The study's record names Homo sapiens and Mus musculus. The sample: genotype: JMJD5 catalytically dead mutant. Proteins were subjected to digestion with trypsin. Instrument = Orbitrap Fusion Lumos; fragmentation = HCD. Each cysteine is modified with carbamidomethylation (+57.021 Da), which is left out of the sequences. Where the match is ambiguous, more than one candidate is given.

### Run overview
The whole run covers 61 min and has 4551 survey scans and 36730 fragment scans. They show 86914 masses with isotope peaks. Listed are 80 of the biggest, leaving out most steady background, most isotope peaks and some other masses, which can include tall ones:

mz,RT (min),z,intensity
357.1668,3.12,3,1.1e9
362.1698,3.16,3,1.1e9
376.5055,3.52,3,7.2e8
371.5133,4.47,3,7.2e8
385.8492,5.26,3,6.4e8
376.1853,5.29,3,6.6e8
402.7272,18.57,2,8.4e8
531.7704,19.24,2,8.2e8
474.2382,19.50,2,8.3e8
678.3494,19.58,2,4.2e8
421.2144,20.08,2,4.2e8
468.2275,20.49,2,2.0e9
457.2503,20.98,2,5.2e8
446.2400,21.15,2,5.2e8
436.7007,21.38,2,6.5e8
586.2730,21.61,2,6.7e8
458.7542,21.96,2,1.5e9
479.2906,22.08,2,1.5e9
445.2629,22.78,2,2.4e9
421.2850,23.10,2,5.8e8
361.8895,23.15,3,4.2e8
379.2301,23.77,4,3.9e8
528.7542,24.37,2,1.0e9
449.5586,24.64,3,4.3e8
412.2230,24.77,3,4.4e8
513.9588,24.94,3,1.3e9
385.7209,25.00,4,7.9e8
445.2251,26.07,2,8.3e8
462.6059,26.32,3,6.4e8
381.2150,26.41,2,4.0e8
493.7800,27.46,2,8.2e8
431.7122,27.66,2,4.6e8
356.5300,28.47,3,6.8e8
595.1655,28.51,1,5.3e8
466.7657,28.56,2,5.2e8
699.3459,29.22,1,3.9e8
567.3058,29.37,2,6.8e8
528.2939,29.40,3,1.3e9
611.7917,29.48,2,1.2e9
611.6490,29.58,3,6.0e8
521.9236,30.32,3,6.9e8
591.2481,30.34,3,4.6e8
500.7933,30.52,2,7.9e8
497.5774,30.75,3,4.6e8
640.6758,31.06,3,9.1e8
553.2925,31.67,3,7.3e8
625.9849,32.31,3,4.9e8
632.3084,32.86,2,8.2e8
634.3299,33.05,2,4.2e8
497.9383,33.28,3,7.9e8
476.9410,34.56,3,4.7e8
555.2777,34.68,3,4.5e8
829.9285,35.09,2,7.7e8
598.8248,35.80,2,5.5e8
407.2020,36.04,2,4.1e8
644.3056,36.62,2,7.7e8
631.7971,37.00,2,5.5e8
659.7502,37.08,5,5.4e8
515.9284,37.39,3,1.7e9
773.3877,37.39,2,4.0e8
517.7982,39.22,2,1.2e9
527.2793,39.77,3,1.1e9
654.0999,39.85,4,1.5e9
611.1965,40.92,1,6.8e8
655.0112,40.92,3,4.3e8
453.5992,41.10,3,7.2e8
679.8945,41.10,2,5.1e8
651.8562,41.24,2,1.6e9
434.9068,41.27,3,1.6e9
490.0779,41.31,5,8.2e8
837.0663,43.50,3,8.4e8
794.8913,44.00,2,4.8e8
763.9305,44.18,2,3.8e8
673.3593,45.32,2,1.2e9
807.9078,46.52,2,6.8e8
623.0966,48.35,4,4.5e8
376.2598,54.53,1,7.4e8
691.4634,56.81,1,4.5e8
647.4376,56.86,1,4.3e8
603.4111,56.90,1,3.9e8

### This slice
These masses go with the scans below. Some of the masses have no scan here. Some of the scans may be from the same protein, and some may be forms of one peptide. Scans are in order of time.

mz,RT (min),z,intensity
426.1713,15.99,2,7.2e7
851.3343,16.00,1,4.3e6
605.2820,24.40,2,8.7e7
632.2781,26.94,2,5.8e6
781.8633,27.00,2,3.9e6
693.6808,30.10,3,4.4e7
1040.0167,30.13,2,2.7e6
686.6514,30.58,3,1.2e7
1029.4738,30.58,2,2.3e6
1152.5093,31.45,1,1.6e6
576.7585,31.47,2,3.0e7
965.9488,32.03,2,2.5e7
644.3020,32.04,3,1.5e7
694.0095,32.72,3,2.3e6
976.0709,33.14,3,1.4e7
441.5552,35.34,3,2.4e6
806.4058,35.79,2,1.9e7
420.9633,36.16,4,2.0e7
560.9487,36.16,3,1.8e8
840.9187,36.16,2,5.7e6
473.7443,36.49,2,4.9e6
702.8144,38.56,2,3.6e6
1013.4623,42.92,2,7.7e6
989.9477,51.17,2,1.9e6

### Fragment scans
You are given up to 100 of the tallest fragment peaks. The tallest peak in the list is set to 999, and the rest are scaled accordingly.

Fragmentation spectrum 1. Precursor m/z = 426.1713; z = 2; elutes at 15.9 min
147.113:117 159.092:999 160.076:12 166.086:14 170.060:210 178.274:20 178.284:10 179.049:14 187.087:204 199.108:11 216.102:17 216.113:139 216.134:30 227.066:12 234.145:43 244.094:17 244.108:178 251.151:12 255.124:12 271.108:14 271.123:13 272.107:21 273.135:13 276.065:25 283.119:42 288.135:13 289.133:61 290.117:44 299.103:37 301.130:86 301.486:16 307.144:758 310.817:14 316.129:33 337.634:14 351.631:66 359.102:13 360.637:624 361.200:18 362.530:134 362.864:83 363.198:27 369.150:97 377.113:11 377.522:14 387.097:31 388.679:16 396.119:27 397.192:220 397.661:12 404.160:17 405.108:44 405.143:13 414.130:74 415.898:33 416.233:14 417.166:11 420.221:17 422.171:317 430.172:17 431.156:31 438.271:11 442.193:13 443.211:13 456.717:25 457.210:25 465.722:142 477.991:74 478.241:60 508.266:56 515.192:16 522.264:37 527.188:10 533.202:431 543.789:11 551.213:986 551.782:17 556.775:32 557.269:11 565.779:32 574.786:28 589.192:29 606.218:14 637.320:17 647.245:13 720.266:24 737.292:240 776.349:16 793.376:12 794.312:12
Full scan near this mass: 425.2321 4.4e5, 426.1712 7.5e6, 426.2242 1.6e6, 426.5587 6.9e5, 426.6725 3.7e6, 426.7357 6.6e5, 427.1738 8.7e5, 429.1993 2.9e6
Possible identities: {"GGWEDCK": "99%"}
Protein: Trinucleotide repeat-containing gene 6B protein (TNRC6B, Q9UPQ9)
Assigned peaks:
y1+ 147.113
y2+ 307.144
y3+ 422.171
y4+ 551.213
y5+ 737.292
y5++ 369.150
y6+ 794.312
y6++ 397.661
b3+ 301.130
b4+ 430.172
y2-H2O+ 289.133
y2-NH3+ 290.117
y3-H2O+ 404.160
y3-NH3+ 405.143
y4-H2O+ 533.202
y5-NH3+ 720.266
y5-NH3++ 360.637
b3-H2O+ 283.119
b5-H2O+ 527.188
a3+ 273.135
precursor-H2O++ 417.166
internal-GW-CO 216.113
internal-GW 244.108
internal-DC 276.065
internal-WE-CO 288.135
internal-WE 316.129
internal-EDC-H2O 387.097
internal-EDC 405.108
internal-WED 431.156
W immonium 159.092

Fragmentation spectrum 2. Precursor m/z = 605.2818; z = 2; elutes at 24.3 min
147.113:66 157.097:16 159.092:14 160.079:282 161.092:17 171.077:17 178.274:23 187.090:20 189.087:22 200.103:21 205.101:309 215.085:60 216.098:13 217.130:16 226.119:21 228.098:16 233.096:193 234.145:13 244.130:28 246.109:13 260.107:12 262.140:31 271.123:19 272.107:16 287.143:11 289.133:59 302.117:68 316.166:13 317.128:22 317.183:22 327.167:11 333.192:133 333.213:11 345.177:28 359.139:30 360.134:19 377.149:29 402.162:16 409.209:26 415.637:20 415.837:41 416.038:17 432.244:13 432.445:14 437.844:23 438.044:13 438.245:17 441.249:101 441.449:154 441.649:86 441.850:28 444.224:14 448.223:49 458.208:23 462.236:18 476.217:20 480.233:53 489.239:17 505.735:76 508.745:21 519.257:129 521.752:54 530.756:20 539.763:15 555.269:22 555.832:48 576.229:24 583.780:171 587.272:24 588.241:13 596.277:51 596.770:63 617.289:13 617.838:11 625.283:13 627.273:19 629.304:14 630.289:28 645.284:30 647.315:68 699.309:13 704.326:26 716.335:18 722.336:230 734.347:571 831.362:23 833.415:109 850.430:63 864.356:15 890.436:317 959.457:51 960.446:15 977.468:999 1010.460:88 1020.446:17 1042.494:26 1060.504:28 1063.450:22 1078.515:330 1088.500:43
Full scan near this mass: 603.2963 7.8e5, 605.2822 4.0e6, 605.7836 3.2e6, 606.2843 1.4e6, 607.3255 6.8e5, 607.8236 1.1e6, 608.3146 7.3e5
Possible identities: {"MTSGVSQGEWK": "99%"}
Protein: Trinucleotide repeat-containing gene 6B protein (TNRC6B, Q9UPQ9)
Assigned peaks:
y1+ 147.113
y2+ 333.192
y3+ 462.236
y4+ 519.257
y5+ 647.315
y6+ 734.347
y7+ 833.415
y8+ 890.436
y9+ 977.468
y9++ 489.239
y10+ 1078.515
y10++ 539.763
b2+ 233.096
b4+ 377.149
b5+ 476.217
b10+ 1063.450
y2-NH3+ 316.166
y3-H2O+ 444.224
y5-H2O+ 629.304
y5-NH3+ 630.289
y6-H2O+ 716.335
y9-H2O+ 959.457
y9-NH3+ 960.446
y9-H2O++ 480.233
y10-H2O+ 1060.504
y10-H2O++ 530.756
b2-H2O+ 215.085
b3-H2O+ 302.117
b4-H2O+ 359.139
b5-H2O+ 458.208
a2+ 205.101
a5+ 448.223
precursor-H2O++ 596.277
precursor-NH3++ 596.770
internal-GV 157.097
internal-TS-CO 161.092
internal-TS-H2O 171.077
internal-TS 189.087
internal-SQ 216.098
internal-SGV-H2O 226.119
internal-TSG-H2O 228.098
internal-SGV 244.130
internal-TSG 246.109
internal-TSGV 345.177
internal-SQGE 402.162
W immonium 159.092

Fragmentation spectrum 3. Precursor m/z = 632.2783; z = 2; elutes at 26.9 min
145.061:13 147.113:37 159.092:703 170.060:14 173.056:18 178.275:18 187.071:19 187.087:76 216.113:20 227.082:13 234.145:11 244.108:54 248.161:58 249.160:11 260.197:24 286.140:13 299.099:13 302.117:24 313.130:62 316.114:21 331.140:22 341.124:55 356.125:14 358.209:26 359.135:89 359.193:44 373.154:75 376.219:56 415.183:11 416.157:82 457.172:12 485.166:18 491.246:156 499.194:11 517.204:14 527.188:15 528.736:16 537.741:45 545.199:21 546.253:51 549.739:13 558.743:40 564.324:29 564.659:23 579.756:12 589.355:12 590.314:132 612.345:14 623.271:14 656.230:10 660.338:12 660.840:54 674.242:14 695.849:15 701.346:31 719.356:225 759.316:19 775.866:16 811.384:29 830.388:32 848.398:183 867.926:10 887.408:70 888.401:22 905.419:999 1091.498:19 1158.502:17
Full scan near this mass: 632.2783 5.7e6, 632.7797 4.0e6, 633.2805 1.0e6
Possible identities: {"N[Deamidated]GWGEEVDQTK": "99%"}
Protein: Trinucleotide repeat-containing gene 6B protein (TNRC6B, Q9UPQ9)
Assigned peaks:
y1+ 147.113
y2+ 248.161
y3+ 376.219
y4+ 491.246
y5+ 590.314
y6+ 719.356
y7+ 848.398
y8+ 905.419
y9+ 1091.498
y9++ 546.253
b2+ 173.056
b3+ 359.135
b4+ 416.157
b5+ 545.199
b6+ 674.242
y3-H2O+ 358.209
y3-NH3+ 359.193
y6-H2O+ 701.346
y7-H2O+ 830.388
y8-H2O+ 887.408
y8-NH3+ 888.401
y9-NH3++ 537.741
b3-H2O+ 341.124
b5-H2O+ 527.188
b6-H2O+ 656.230
a2+ 145.061
a3+ 331.140
a5+ 517.204
precursor-H2O++ 623.271
internal-GE 187.071
internal-GW-CO 216.113
internal-GW 244.108
internal-GEE 316.114
internal-WGE 373.154
internal-GEEV 415.183
W immonium 159.092

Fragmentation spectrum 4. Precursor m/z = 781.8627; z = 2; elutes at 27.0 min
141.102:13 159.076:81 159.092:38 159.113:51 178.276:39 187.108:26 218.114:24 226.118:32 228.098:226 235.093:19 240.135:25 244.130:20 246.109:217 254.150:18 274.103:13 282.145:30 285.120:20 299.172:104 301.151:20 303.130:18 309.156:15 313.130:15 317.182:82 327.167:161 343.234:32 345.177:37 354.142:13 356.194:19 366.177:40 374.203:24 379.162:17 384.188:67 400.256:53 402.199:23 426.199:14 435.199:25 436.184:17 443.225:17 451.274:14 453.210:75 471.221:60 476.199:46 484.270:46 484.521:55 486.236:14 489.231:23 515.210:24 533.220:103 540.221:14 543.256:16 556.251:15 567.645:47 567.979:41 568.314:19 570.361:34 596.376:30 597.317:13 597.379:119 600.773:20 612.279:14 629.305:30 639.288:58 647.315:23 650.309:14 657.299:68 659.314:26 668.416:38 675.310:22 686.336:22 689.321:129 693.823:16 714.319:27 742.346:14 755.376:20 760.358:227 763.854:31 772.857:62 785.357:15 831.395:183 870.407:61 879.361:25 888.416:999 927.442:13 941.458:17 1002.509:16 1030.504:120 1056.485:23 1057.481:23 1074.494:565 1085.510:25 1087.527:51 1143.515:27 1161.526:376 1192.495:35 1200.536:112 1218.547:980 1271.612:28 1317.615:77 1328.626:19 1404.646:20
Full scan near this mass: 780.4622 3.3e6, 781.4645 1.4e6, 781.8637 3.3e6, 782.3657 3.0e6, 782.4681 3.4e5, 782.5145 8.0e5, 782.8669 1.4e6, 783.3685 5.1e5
Possible identities: {"TGSVGSWGAARGPSGTD": "99%"}
Protein: Trinucleotide repeat-containing gene 6B protein (TNRC6B, Q9UPQ9)
Assigned peaks:
y2+ 235.093
y5+ 476.199
y6+ 533.220
y7+ 689.321
y8+ 760.358
y9+ 831.395
y10+ 888.416
y11+ 1074.494
y12+ 1161.526
y13+ 1218.547
y14+ 1317.615
y14++ 659.314
y15+ 1404.646
b2+ 159.076
b3+ 246.109
b4+ 345.177
b5+ 402.199
b6+ 489.231
b7+ 675.310
b11+ 1030.504
b12+ 1087.527
b14+ 1271.612
b15+ 1328.626
y3-H2O+ 274.103
y6-H2O+ 515.210
y8-H2O+ 742.346
y10-H2O+ 870.407
y11-H2O+ 1056.485
y12-H2O+ 1143.515
y13-H2O+ 1200.536
y13-H2O++ 600.773
y14-H2O++ 650.309
y15-H2O++ 693.823
b3-H2O+ 228.098
b4-H2O+ 327.167
b5-H2O+ 384.188
b6-H2O+ 471.221
b7-H2O+ 657.299
b8-H2O+ 714.319
b9-H2O+ 785.357
a3+ 218.114
a4+ 317.182
a5+ 374.203
a7+ 647.315
a11+ 1002.509
precursor-H2O++ 772.857
internal-SV-CO 159.113
internal-SV 187.108
internal-GSV-H2O 226.118
internal-GSV 244.130
internal-GSVG 301.151
W immonium 159.092
y11-H2O+ 13C 1057.481

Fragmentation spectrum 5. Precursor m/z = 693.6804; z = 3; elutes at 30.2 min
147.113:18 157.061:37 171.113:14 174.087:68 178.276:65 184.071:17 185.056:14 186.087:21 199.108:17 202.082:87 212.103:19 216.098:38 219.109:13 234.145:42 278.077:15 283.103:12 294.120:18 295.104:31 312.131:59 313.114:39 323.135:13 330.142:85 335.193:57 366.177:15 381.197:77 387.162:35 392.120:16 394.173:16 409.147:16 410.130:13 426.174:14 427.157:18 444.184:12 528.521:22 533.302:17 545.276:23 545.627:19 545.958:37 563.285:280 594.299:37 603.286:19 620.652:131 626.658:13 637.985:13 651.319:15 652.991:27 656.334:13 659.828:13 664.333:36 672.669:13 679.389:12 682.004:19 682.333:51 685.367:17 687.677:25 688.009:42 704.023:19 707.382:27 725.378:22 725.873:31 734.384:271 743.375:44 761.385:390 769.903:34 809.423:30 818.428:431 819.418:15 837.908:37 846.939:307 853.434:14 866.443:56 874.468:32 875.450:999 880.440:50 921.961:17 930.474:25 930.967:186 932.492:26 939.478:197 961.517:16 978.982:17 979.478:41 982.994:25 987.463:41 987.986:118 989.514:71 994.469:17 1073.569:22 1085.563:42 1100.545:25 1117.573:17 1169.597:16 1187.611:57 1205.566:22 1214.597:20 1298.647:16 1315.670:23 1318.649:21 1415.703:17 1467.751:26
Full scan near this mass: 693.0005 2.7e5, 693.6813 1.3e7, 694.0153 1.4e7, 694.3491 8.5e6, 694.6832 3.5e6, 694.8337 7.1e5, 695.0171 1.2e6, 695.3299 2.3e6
Possible identities: {"NSQGGPAPREPNLPTPMTSK": "99%"}
Protein: Trinucleotide repeat-containing gene 6B protein (TNRC6B, Q9UPQ9)
Assigned peaks:
y1+ 147.113
y2+ 234.145
y3+ 335.193
y5+ 563.285
y6+ 664.333
y7+ 761.385
y7++ 381.197
y8+ 874.468
y10+ 1085.563
y11+ 1214.597
y13+ 1467.751
y13++ 734.384
y14++ 769.903
y15++ 818.428
y16++ 846.939
y17++ 875.450
y18++ 939.478
y18+++ 626.658
y19++ 982.994
b2+ 202.082
b3+ 330.142
b4+ 387.162
b5+ 444.184
b10+ 994.469
b12+ 1205.566
b12++ 603.286
b13+ 1318.649
b13++ 659.828
b14+ 1415.703
y5-H2O+ 545.276
y7-H2O+ 743.375
y13-H2O++ 725.378
y13-NH3++ 725.873
y15-H2O++ 809.423
y17-H2O++ 866.443
y18-H2O++ 930.474
y18-NH3++ 930.967
b2-H2O+ 184.071
b2-NH3+ 185.056
b3-H2O+ 312.131
b3-NH3+ 313.114
b5-H2O+ 426.174
b5-NH3+ 427.157
b13-NH3++ 651.319
a2+ 174.087
precursor-H2O+++ 687.677
precursor-NH3+++ 688.009
internal-PT-CO 171.113
internal-QG 186.087
internal-PT 199.108
internal-PN 212.103
internal-SQ 216.098
internal-PREPN 594.299
internal-PREPNL 707.382

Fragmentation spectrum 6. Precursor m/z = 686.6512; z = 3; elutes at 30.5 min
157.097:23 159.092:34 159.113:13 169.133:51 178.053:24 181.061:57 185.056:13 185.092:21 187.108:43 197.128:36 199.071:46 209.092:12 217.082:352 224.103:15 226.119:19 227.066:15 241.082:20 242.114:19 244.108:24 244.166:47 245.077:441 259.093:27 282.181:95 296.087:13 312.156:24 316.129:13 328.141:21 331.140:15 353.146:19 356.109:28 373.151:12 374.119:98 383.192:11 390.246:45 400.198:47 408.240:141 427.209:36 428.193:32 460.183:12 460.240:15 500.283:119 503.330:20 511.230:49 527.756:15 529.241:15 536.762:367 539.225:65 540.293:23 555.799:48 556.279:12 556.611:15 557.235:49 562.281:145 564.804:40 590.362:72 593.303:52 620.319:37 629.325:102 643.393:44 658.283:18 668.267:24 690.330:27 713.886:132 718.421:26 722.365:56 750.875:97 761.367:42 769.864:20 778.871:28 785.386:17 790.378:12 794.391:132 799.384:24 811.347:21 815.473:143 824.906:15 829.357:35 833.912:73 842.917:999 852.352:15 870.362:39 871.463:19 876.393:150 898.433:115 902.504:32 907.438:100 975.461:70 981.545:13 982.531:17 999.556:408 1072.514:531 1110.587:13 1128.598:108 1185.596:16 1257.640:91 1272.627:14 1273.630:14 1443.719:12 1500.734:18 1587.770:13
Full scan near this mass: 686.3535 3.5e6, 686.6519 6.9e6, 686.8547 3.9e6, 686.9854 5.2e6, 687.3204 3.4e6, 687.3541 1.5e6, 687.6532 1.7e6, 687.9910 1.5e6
Possible identities: {"DEEPSGWEEPSPQSISRK": "99%"}
Protein: Trinucleotide repeat-containing gene 6B protein (TNRC6B, Q9UPQ9)
Assigned peaks:
y3+ 390.246
y4+ 503.330
y5+ 590.362
y6+ 718.421
y7+ 815.473
y7++ 408.240
y8+ 902.504
y9+ 999.556
y9++ 500.283
y10+ 1128.598
y10++ 564.804
y11+ 1257.640
y11++ 629.325
y12+ 1443.719
y12++ 722.365
y13+ 1500.734
y13++ 750.875
y14+ 1587.770
y14++ 794.391
y15++ 842.917
y15+++ 562.281
y16++ 907.438
b2+ 245.077
b3+ 374.119
y9-H2O+ 981.545
y9-NH3+ 982.531
y10-H2O+ 1110.587
y10-H2O++ 555.799
y11-H2O++ 620.319
y14-H2O++ 785.386
y15-H2O++ 833.912
y16-H2O++ 898.433
b2-H2O+ 227.066
b3-H2O+ 356.109
a2+ 217.082
internal-PS-CO 157.097
internal-PS 185.092
internal-PSG-H2O 224.103
internal-PQ 226.119
internal-EE-H2O 241.082
internal-PSG 242.114
internal-GW 244.108
internal-EE 259.093
internal-WE 316.129
internal-SGW 331.140
internal-GWE 373.151
internal-PSGW 428.193
internal-SGWE 460.183
internal-PSGWE 557.235
W immonium 159.092

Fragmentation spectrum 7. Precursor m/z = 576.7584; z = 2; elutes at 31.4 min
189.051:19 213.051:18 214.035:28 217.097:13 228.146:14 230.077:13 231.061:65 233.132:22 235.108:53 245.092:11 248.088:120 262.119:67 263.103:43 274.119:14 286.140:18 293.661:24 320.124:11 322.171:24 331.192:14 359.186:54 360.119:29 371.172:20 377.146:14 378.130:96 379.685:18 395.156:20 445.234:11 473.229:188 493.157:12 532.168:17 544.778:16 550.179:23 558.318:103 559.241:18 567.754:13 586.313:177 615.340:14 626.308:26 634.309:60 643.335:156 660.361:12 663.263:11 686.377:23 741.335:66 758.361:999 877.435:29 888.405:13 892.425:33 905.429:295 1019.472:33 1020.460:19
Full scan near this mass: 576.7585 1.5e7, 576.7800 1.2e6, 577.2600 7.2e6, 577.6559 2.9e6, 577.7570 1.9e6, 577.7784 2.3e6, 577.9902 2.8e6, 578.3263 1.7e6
Possible identities: {"RAMNLGDFND": "99%"}
Protein: Trinucleotide repeat-containing gene 6B protein (TNRC6B, Q9UPQ9)
Assigned peaks:
y2+ 248.088
y3+ 395.156
b2+ 228.146
b3+ 359.186
b4+ 473.229
b5+ 586.313
b5++ 293.661
b6+ 643.335
b6++ 322.171
b7+ 758.361
b7++ 379.685
b8+ 905.429
b9+ 1019.472
y2-H2O+ 230.077
y2-NH3+ 231.061
y3-H2O+ 377.146
y3-NH3+ 378.130
y4-NH3+ 493.157
y5-NH3+ 550.179
y6-NH3+ 663.263
b6-NH3+ 626.308
b7-NH3+ 741.335
b7-NH3++ 371.172
b8-NH3+ 888.405
a3+ 331.192
a4+ 445.234
a5+ 558.318
a6+ 615.340
a8+ 877.435
precursor-H2O++ 567.754
internal-DF-CO 235.108
internal-FN 262.119
internal-DF 263.103
internal-LGD 286.140
internal-GDF 320.124

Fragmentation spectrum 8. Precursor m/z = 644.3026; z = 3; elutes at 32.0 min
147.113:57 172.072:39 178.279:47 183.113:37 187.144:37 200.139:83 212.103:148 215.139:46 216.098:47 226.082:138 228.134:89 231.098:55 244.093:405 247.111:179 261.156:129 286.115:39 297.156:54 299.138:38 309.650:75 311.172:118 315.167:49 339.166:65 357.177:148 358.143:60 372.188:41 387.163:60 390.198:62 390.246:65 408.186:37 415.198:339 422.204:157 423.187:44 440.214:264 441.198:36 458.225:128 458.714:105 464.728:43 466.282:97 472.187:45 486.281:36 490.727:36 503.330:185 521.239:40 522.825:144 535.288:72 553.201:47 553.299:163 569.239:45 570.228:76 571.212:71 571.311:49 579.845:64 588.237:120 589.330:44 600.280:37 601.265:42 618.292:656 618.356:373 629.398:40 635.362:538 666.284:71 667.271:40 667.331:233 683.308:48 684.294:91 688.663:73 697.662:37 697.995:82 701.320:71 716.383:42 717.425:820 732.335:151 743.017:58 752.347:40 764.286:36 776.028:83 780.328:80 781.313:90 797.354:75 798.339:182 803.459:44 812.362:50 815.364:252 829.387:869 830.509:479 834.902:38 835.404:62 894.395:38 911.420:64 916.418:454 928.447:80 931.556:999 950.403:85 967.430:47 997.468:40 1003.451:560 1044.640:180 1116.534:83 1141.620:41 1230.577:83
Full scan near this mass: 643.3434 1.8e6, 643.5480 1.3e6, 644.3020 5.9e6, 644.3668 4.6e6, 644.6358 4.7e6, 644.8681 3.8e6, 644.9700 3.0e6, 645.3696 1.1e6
Possible identities: {"NGNTNSLNLSSPNPMENK": "99%"}
Protein: Trinucleotide repeat-containing gene 6B protein (TNRC6B, Q9UPQ9)
Assigned peaks:
y1+ 147.113
y2+ 261.156
y3+ 390.198
y4+ 521.239
y5+ 618.292
y5++ 309.650
y6+ 732.335
y7+ 829.387
y7++ 415.198
y8+ 916.418
y8++ 458.714
y9+ 1003.451
y10+ 1116.534
y11+ 1230.577
b2+ 172.072
b3+ 286.115
b4+ 387.163
b6+ 588.237
b7+ 701.320
b8+ 815.364
b9+ 928.447
y3-H2O+ 372.188
y5-H2O+ 600.280
y5-NH3+ 601.265
y7-NH3+ 812.362
b6-H2O+ 570.228
b6-NH3+ 571.212
b7-H2O+ 683.308
b7-NH3+ 684.294
b8-H2O+ 797.354
b8-NH3+ 798.339
b9-NH3+ 911.420
b10-H2O+ 997.468
internal-NSL-H2O 297.156
internal-NSL 315.167
internal-PME 358.143
internal-NPME 472.187
internal-PNPME 569.239

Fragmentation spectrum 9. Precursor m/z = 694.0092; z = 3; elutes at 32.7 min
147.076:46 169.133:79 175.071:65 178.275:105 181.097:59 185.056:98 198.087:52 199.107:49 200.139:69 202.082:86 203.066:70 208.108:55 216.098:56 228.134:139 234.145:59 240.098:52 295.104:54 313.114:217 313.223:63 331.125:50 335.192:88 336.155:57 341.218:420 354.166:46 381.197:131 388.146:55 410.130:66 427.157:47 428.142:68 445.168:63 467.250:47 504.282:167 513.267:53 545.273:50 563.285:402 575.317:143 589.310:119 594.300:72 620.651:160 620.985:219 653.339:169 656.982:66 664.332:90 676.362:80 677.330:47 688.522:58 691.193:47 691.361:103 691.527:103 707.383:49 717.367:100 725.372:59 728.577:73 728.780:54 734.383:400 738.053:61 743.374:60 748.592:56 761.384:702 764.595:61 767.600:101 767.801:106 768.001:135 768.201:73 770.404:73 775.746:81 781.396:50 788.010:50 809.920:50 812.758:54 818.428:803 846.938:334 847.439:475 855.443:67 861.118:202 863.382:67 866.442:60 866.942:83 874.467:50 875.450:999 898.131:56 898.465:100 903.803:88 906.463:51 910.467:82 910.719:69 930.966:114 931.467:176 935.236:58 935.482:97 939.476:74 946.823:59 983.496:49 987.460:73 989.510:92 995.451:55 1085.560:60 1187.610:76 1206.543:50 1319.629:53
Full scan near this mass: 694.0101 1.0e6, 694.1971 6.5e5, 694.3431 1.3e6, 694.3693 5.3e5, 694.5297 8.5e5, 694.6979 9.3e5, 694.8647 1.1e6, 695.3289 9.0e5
Against scan 5, the neutral mass is about 0.99 Da heavier. Shared peaks include that scan's y7++, y8+, y10+, y13++, y15++, y16++, y17++ and y18++. Moved by the same mass: scan 5's b2+ to 203.066, b3+ to 331.125, b4+ to 388.146, b5+ to 445.168, b10+ to 995.451.
Possible identities: {"N[Deamidated]SQGGPAPREPNLPTPMTSK": "95%"}
Protein: Trinucleotide repeat-containing gene 6B protein (TNRC6B, Q9UPQ9)
Assigned peaks:
y2+ 234.145
y3+ 335.192
y5+ 563.285
y6+ 664.332
y7+ 761.384
y7++ 381.197
y8+ 874.467
y10+ 1085.560
y13++ 734.383
y15++ 818.428
y16++ 846.938
y17++ 875.450
y18++ 939.476
b2+ 203.066
b3+ 331.125
b4+ 388.146
b5+ 445.168
b10+ 995.451
b12+ 1206.543
b13+ 1319.629
y5-H2O+ 545.273
y7-H2O+ 743.374
y13-H2O++ 725.372
y15-NH3++ 809.920
y17-H2O++ 866.442
y17-NH3++ 866.942
y18-NH3++ 930.966
b2-H2O+ 185.056
b3-H2O+ 313.114
b5-H2O+ 427.157
b5-NH3+ 428.142
a2+ 175.071
internal-PT-H2O 181.097
internal-SQ-H2O 198.087
internal-PT 199.107
internal-NL-CO 200.139
internal-SQ 216.098
internal-NL 228.134
internal-PREPN 594.300
internal-PREPNL 707.383
y16++ 13C 847.439
y18-NH3++ 13C 931.467

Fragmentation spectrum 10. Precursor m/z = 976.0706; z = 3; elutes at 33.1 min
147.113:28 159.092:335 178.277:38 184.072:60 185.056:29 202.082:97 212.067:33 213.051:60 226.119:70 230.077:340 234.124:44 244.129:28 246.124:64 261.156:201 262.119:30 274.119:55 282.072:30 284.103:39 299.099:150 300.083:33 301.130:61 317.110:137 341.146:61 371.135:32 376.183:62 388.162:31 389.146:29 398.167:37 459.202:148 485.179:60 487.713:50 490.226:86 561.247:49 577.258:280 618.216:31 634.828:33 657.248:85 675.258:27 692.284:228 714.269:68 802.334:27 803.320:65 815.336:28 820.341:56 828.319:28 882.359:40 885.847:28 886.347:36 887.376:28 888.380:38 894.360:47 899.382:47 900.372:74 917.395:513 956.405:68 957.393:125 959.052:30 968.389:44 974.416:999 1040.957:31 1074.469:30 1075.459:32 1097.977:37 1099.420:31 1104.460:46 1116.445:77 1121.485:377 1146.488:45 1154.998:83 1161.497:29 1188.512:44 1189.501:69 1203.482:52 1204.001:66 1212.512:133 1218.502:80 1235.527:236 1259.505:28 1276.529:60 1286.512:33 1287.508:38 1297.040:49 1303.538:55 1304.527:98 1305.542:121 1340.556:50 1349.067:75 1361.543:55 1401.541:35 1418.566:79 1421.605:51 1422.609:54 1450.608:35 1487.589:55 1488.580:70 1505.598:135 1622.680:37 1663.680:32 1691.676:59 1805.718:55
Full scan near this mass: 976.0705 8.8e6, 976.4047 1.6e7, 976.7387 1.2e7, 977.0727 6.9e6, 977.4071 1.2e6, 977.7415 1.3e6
Possible identities: {"NDSWDNNNRSTGGSWNFGPQDSNDNK": "99%"}
Protein: Trinucleotide repeat-containing gene 6B protein (TNRC6B, Q9UPQ9)
Assigned peaks:
y1+ 147.113
y2+ 261.156
y3+ 376.183
y4+ 490.226
y5+ 577.258
y6+ 692.284
y7+ 820.341
y8+ 917.395
y8++ 459.202
y9+ 974.416
y9++ 487.713
y10+ 1121.485
y10++ 561.247
y11+ 1235.527
y12+ 1421.605
y15+ 1622.680
y19++ 1040.957
y20++ 1097.977
y21++ 1154.998
y22++ 1212.512
y23++ 1305.542
y24++ 1349.067
b2+ 230.077
b3+ 317.110
b5+ 618.216
b9+ 1116.445
b10+ 1203.482
b11+ 1304.527
b12+ 1361.543
b13+ 1418.566
b14+ 1505.598
b15+ 1691.676
b16+ 1805.718
y2-NH3+ 244.129
y6-NH3+ 675.258
y7-H2O+ 802.334
y7-NH3+ 803.320
y8-H2O+ 899.382
y8-NH3+ 900.372
y9-H2O+ 956.405
y9-NH3+ 957.393
y10-NH3+ 1104.460
y11-NH3+ 1218.502
y21-NH3++ 1146.488
y22-NH3++ 1204.001
y23-NH3++ 1297.040
y24-NH3++ 1340.556
b2-H2O+ 212.067
b2-NH3+ 213.051
b3-H2O+ 299.099
b3-NH3+ 300.083
b4-H2O+ 485.179
b9-NH3+ 1099.420
b11-H2O+ 1286.512
b11-NH3+ 1287.508
b13-NH3+ 1401.541
b14-H2O+ 1487.589
b14-NH3+ 1488.580
b16-H2O++ 894.360
b17-NH3++ 968.389
a2+ 202.082
a11+ 1276.529
a15+ 1663.680
internal-PQ 226.119
internal-NF-CO 234.124
internal-SW-CO 246.124
internal-NF 262.119
internal-SW 274.119
internal-WN 301.130
internal-PQD 341.146
internal-DSW-H2O 371.135
internal-SWN 388.162
internal-DSW 389.146
internal-GPQD 398.167
internal-PQDSND 657.248
W immonium 159.092
y12+ 13C 1422.609

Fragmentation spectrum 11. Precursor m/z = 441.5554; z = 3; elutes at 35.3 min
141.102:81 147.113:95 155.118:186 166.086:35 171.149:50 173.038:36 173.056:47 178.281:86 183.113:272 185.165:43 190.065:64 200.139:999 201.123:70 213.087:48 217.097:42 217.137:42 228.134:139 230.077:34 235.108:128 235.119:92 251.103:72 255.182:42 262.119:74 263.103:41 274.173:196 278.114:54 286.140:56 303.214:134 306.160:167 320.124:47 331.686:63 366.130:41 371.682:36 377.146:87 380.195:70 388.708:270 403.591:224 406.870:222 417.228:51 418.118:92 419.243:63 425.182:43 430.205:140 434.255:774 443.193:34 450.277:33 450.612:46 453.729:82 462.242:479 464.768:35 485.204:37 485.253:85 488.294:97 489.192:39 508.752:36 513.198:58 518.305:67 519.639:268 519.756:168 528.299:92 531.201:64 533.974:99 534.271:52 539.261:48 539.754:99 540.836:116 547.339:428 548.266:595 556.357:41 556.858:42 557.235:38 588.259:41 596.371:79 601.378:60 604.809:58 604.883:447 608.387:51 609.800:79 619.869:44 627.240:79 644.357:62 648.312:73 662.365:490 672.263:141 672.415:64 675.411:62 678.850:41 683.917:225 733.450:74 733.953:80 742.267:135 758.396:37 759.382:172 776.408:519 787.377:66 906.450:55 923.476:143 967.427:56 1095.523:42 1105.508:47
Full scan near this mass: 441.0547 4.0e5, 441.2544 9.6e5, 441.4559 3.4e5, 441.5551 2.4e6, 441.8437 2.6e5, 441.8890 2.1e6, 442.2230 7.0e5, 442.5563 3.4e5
Possible identities: {"NLGDFNDIMRK": "99%"}
Protein: Trinucleotide repeat-containing gene 6B protein (TNRC6B, Q9UPQ9)
Assigned peaks:
y1+ 147.113
y2+ 303.214
y3+ 434.255
y4+ 547.339
y4++ 274.173
y5+ 662.365
y5++ 331.686
y6+ 776.408
y6++ 388.708
y7+ 923.476
y7++ 462.242
y8++ 519.756
y9+ 1095.523
y9++ 548.266
y10++ 604.809
b2+ 228.134
y3-NH3+ 417.228
y5-H2O+ 644.357
y6-H2O+ 758.396
y6-NH3+ 759.382
y6-NH3++ 380.195
y7-NH3+ 906.450
y7-NH3++ 453.729
y9-H2O++ 539.261
y9-NH3++ 539.754
a2+ 200.139
internal-GD 173.056
internal-ND 230.077
internal-DF-CO 235.108
internal-FN 262.119
internal-DF 263.103
internal-LGD 286.140
internal-GDF 320.124
internal-DFN 377.146

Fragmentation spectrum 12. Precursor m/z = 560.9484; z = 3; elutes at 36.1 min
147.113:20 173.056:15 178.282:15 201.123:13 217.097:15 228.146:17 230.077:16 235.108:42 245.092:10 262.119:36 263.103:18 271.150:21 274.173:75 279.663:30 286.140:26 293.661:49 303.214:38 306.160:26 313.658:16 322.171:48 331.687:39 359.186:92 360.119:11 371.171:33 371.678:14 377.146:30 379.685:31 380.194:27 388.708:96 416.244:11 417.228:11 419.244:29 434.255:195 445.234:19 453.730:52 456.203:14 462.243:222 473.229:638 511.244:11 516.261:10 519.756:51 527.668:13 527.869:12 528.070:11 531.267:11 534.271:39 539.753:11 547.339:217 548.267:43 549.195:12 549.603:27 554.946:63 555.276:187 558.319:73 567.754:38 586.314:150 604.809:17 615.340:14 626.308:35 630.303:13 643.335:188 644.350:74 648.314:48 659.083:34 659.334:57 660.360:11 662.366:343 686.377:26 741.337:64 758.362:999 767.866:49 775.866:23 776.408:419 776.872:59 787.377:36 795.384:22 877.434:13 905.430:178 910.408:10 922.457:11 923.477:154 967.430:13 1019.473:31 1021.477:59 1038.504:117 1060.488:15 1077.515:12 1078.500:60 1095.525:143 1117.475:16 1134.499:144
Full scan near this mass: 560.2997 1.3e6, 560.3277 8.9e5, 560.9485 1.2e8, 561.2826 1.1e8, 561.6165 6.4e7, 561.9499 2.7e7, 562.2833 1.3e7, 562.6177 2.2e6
Compared with scan 11, the neutral mass is about 358.18 Da heavier. The peaks in common include scan 11's y6+, y6++, y7+, y7++, y8++, y9+, y9++ and y10++. Moved by the same mass: that scan's b2+ to 586.314 (b5+ here).
Possible identities: {"RAMNLGDFNDIMRK": "99%"}
Protein: Trinucleotide repeat-containing gene 6B protein (TNRC6B, Q9UPQ9)
Assigned peaks:
y1+ 147.113
y2+ 303.214
y3+ 434.255
y4+ 547.339
y4++ 274.173
y5+ 662.366
y5++ 331.687
y6+ 776.408
y6++ 388.708
y7+ 923.477
y7++ 462.243
y8+ 1038.504
y8++ 519.756
y9+ 1095.525
y9++ 548.267
y10++ 604.809
b2+ 228.146
b3+ 359.186
b4+ 473.229
b5+ 586.314
b5++ 293.661
b6+ 643.335
b6++ 322.171
b7+ 758.362
b7++ 379.685
b8+ 905.430
b9+ 1019.473
b10+ 1134.499
b10++ 567.754
b13++ 767.866
y3-H2O+ 416.244
y3-NH3+ 417.228
y5-H2O+ 644.350
y6-NH3++ 380.194
y7-NH3++ 453.730
y8-NH3+ 1021.477
y8-NH3++ 511.244
y9-H2O+ 1077.515
y9-NH3+ 1078.500
y9-NH3++ 539.753
b4-NH3+ 456.203
b6-NH3+ 626.308
b6-NH3++ 313.658
b7-NH3+ 741.337
b7-NH3++ 371.171
b10-NH3+ 1117.475
a4+ 445.234
a5+ 558.319
a6+ 615.340
a8+ 877.434
precursor-H2O+++ 554.946
precursor-NH3+++ 555.276
internal-GD 173.056
internal-ND 230.077
internal-DF-CO 235.108
internal-FN 262.119
internal-DF 263.103
internal-LGD 286.140
internal-DFN 377.146
internal-DIMR 516.261

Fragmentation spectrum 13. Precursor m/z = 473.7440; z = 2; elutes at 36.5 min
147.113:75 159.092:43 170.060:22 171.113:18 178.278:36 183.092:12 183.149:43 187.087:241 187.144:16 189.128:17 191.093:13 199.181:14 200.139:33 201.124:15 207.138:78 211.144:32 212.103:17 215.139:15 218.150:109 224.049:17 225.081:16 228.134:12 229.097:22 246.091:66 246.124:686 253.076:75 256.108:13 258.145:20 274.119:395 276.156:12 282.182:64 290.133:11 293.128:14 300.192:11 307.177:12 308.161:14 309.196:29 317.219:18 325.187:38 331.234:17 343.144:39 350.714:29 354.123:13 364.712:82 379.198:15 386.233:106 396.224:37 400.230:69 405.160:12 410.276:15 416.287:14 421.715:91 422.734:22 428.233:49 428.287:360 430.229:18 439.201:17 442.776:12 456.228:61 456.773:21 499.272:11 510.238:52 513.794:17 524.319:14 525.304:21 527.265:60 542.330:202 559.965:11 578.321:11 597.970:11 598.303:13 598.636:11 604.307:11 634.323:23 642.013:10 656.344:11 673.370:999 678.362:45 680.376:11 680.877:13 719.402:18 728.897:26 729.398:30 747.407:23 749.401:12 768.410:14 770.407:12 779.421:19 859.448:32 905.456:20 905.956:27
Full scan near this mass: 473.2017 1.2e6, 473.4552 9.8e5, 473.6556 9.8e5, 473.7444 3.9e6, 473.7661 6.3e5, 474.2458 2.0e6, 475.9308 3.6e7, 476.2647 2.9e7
Possible identities: {"SWMNPLAK": "99%"}
Protein: Trinucleotide repeat-containing gene 6B protein (TNRC6B, Q9UPQ9)
Assigned peaks:
y1+ 147.113
y2+ 218.150
y3+ 331.234
y4+ 428.287
y5+ 542.330
y6+ 673.370
y7+ 859.448
y7++ 430.229
b2+ 274.119
b3+ 405.160
y2-H2O+ 200.139
y2-NH3+ 201.124
y4-H2O+ 410.276
y5-NH3+ 525.304
y6-NH3+ 656.344
y7-NH3++ 421.715
b2-H2O+ 256.108
a2+ 246.124
internal-PL-CO 183.149
internal-PL 211.144
internal-NP 212.103
internal-MN 246.091
internal-PLA 282.182
internal-NPL 325.187
internal-MNP 343.144
internal-NPLA 396.224
internal-MNPL 456.228
W immonium 159.092

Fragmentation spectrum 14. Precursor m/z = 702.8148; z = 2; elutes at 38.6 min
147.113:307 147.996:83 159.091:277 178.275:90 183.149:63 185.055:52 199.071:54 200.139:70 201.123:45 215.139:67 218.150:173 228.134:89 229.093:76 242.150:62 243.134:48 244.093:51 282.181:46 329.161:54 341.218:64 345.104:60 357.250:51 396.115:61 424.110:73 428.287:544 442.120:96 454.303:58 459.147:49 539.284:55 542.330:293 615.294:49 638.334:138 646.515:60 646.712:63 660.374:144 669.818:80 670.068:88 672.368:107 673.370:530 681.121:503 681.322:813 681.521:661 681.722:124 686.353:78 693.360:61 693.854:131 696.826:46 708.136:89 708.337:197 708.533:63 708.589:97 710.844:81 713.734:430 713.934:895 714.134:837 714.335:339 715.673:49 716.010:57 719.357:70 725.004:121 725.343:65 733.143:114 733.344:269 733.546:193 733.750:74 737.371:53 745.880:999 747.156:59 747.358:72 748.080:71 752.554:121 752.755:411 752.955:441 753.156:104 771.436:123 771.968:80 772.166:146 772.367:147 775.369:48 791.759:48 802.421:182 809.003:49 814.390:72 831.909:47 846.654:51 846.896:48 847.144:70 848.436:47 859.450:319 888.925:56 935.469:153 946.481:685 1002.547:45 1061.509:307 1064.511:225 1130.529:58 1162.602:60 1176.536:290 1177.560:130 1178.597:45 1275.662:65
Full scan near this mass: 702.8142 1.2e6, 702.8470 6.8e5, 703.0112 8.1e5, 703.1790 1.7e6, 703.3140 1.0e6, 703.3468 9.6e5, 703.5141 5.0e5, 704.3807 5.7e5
Relative to scan 13, this peptide measures about 458.14 Da heavier. Recurring here: scan 13's y1+, y2+, y4+, y5+, y6+ and y7+.
Possible identities: {"GGNN[Deamidated]DSWMNPLAK": "95%"}
Protein: Trinucleotide repeat-containing gene 6B protein (TNRC6B, Q9UPQ9)
Assigned peaks:
y1+ 147.113
y2+ 218.150
y4+ 428.287
y5+ 542.330
y6+ 673.370
y7+ 859.450
y8+ 946.481
y9+ 1061.509
y10+ 1176.536
b3+ 229.093
b5+ 459.147
y2-H2O+ 200.139
y2-NH3+ 201.123
b5-NH3+ 442.120
internal-PLA 282.181
internal-NN[Deamidated]D 345.104
W immonium 159.091

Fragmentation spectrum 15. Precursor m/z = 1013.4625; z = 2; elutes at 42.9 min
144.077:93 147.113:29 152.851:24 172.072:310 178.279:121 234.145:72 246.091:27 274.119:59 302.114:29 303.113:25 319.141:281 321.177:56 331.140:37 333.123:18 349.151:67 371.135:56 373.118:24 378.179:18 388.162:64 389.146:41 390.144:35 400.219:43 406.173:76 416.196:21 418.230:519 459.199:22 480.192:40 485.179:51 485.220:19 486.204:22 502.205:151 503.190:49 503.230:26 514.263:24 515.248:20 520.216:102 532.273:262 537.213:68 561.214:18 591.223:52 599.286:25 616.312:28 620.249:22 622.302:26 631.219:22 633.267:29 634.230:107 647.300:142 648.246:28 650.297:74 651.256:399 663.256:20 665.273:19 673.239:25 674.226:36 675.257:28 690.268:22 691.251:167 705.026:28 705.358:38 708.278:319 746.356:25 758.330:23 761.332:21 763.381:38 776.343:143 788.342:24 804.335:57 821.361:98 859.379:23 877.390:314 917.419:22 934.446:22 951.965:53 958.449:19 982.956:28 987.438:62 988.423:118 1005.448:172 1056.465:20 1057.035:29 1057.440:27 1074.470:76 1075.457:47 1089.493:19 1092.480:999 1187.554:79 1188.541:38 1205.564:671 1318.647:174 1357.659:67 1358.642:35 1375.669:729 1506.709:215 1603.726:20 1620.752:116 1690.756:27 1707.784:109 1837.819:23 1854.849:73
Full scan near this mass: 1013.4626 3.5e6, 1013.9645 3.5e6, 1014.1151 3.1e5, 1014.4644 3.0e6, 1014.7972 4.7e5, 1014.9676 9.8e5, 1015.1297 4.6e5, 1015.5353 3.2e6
Possible identities: {"[Carbamyl]-QFSNMGLLSQTEDNPSSK": "90%"}
Protein: Trinucleotide repeat-containing gene 6B protein (TNRC6B, Q9UPQ9)
Assigned peaks:
y1+ 147.113
y2+ 234.145
y3+ 321.177
y4+ 418.230
y5+ 532.273
y6+ 647.300
y7+ 776.343
y8+ 877.390
y9+ 1005.448
y9++ 503.230
y10+ 1092.480
y11+ 1205.564
y12+ 1318.647
y13+ 1375.669
y14+ 1506.709
y15+ 1620.752
y16+ 1707.784
y17+ 1854.849
b1+ 172.072
b2+ 319.141
b3+ 406.173
b4+ 520.216
b5+ 651.256
b6+ 708.278
b7+ 821.361
b8+ 934.446
y4-H2O+ 400.219
y5-H2O+ 514.263
y5-NH3+ 515.248
y7-H2O+ 758.330
y8-H2O+ 859.379
y9-H2O+ 987.438
y9-NH3+ 988.423
y10-H2O+ 1074.470
y10-NH3+ 1075.457
y11-H2O+ 1187.554
y11-NH3+ 1188.541
y13-H2O+ 1357.659
y13-NH3+ 1358.642
y15-NH3+ 1603.726
y16-NH3+ 1690.756
y17-NH3+ 1837.819
b2-NH3+ 302.114
b3-H2O+ 388.162
b3-NH3+ 389.146
b4-H2O+ 502.205
b4-NH3+ 503.190
b5-NH3+ 634.230
b6-H2O+ 690.268
b6-NH3+ 691.251
b7-NH3+ 804.335
b8-NH3+ 917.419
a1+ 144.077
a3+ 378.179
internal-NM 246.091
internal-NMG 303.113
internal-FSN-H2O 331.140
internal-SNM 333.123
internal-FSN 349.151
internal-SNMG 390.144
internal-NMGL 416.196
internal-FSNM 480.192

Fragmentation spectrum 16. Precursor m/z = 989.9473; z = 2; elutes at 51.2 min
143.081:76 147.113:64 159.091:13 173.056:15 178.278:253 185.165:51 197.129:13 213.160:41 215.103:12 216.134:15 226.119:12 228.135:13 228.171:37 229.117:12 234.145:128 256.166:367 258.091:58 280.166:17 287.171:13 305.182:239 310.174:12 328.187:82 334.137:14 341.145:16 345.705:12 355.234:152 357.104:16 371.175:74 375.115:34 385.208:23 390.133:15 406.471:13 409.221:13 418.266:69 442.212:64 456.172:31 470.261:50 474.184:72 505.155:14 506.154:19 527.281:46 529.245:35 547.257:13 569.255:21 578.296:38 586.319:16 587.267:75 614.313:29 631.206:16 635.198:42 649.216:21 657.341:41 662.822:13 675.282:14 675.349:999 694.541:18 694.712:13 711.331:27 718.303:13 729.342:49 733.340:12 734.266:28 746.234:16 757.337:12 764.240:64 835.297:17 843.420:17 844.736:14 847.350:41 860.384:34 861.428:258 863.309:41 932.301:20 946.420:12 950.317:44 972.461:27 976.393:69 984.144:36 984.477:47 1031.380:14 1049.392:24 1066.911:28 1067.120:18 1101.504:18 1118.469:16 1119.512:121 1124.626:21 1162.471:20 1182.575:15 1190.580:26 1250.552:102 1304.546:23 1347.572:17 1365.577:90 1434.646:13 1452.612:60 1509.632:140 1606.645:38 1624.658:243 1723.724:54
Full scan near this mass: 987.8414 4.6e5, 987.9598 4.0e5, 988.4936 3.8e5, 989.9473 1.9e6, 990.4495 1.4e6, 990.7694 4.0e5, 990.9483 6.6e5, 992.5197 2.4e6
Possible identities: {"[Carbamyl]-VIVDGSDMEEWPCIASK": "85%"}
Protein: Trinucleotide repeat-containing gene 6B protein (TNRC6B, Q9UPQ9)
Assigned peaks:
y1+ 147.113
y2+ 234.145
y3+ 305.182
y4+ 418.266
y5+ 578.296
y6+ 675.349
y7+ 861.428
y9+ 1119.512
y10+ 1250.552
y11+ 1365.577
y12+ 1452.612
y13+ 1509.632
y14+ 1624.658
y15+ 1723.724
b1+ 143.081
b2+ 256.166
b3+ 355.234
b4+ 470.261
b5+ 527.281
b6+ 614.313
b7+ 729.342
b8+ 860.384
b10+ 1118.469
b11+ 1304.546
y2-H2O+ 216.134
y3-H2O+ 287.171
y6-H2O+ 657.341
y7-H2O+ 843.420
y8-H2O+ 972.461
y9-H2O+ 1101.504
y11-H2O+ 1347.572
y12-NH3++ 718.303
y14-H2O+ 1606.645
b7-H2O+ 711.331
a2+ 228.171
a6+ 586.319
internal-DG 173.056
internal-IV-CO 185.165
internal-IV 213.160
internal-VD 215.103
internal-PC 258.091
internal-IVD 328.187
internal-PCI 371.175
internal-DGSD 375.115
internal-IVDG 385.208
internal-MEE 390.133
internal-PCIA 442.212
internal-PCIAS 529.245
W immonium 159.091

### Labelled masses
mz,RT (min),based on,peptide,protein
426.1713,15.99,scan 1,GGWEDCK,TNRC6B
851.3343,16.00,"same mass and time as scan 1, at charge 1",GGWEDCK,TNRC6B
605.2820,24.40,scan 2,MTSGVSQGEWK,TNRC6B
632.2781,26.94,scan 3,N[Deamidated]GWGEEVDQTK,TNRC6B
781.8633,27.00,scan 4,TGSVGSWGAARGPSGTD,TNRC6B
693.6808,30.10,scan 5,NSQGGPAPREPNLPTPMTSK,TNRC6B
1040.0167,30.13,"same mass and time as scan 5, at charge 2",NSQGGPAPREPNLPTPMTSK,TNRC6B
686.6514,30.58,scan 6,DEEPSGWEEPSPQSISRK,TNRC6B
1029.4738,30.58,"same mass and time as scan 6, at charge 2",DEEPSGWEEPSPQSISRK,TNRC6B
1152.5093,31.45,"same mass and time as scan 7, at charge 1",RAMNLGDFND,TNRC6B
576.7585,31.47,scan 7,RAMNLGDFND,TNRC6B
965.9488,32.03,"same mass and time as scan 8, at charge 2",NGNTNSLNLSSPNPMENK,TNRC6B
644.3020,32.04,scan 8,NGNTNSLNLSSPNPMENK,TNRC6B
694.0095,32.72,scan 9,N[Deamidated]SQGGPAPREPNLPTPMTSK,TNRC6B
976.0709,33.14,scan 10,NDSWDNNNRSTGGSWNFGPQDSNDNK,TNRC6B
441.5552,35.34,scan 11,NLGDFNDIMRK,TNRC6B
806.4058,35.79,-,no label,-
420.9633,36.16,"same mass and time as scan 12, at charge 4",RAMNLGDFNDIMRK,TNRC6B
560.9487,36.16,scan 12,RAMNLGDFNDIMRK,TNRC6B
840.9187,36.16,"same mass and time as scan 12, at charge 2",RAMNLGDFNDIMRK,TNRC6B
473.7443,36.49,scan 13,SWMNPLAK,TNRC6B
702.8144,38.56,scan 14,GGNN[Deamidated]DSWMNPLAK,TNRC6B
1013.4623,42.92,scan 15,[Carbamyl]-QFSNMGLLSQTEDNPSSK,TNRC6B
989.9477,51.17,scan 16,[Carbamyl]-VIVDGSDMEEWPCIASK,TNRC6B

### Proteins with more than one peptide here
- Scans 1, 2, 3, 4, 5, 6, 7, 8, 9, 10, 11, 12, 13, 14, 15 and 16: 15 peptides of Trinucleotide repeat-containing gene 6B protein (TNRC6B, Q9UPQ9). These scans cover residues 190-206, 375-392, 419-435, 470-495, 502-512, 747-757, 795-801, 869-886, 913-932, 1052-1082 and 1100-1113 of its 1833 residues.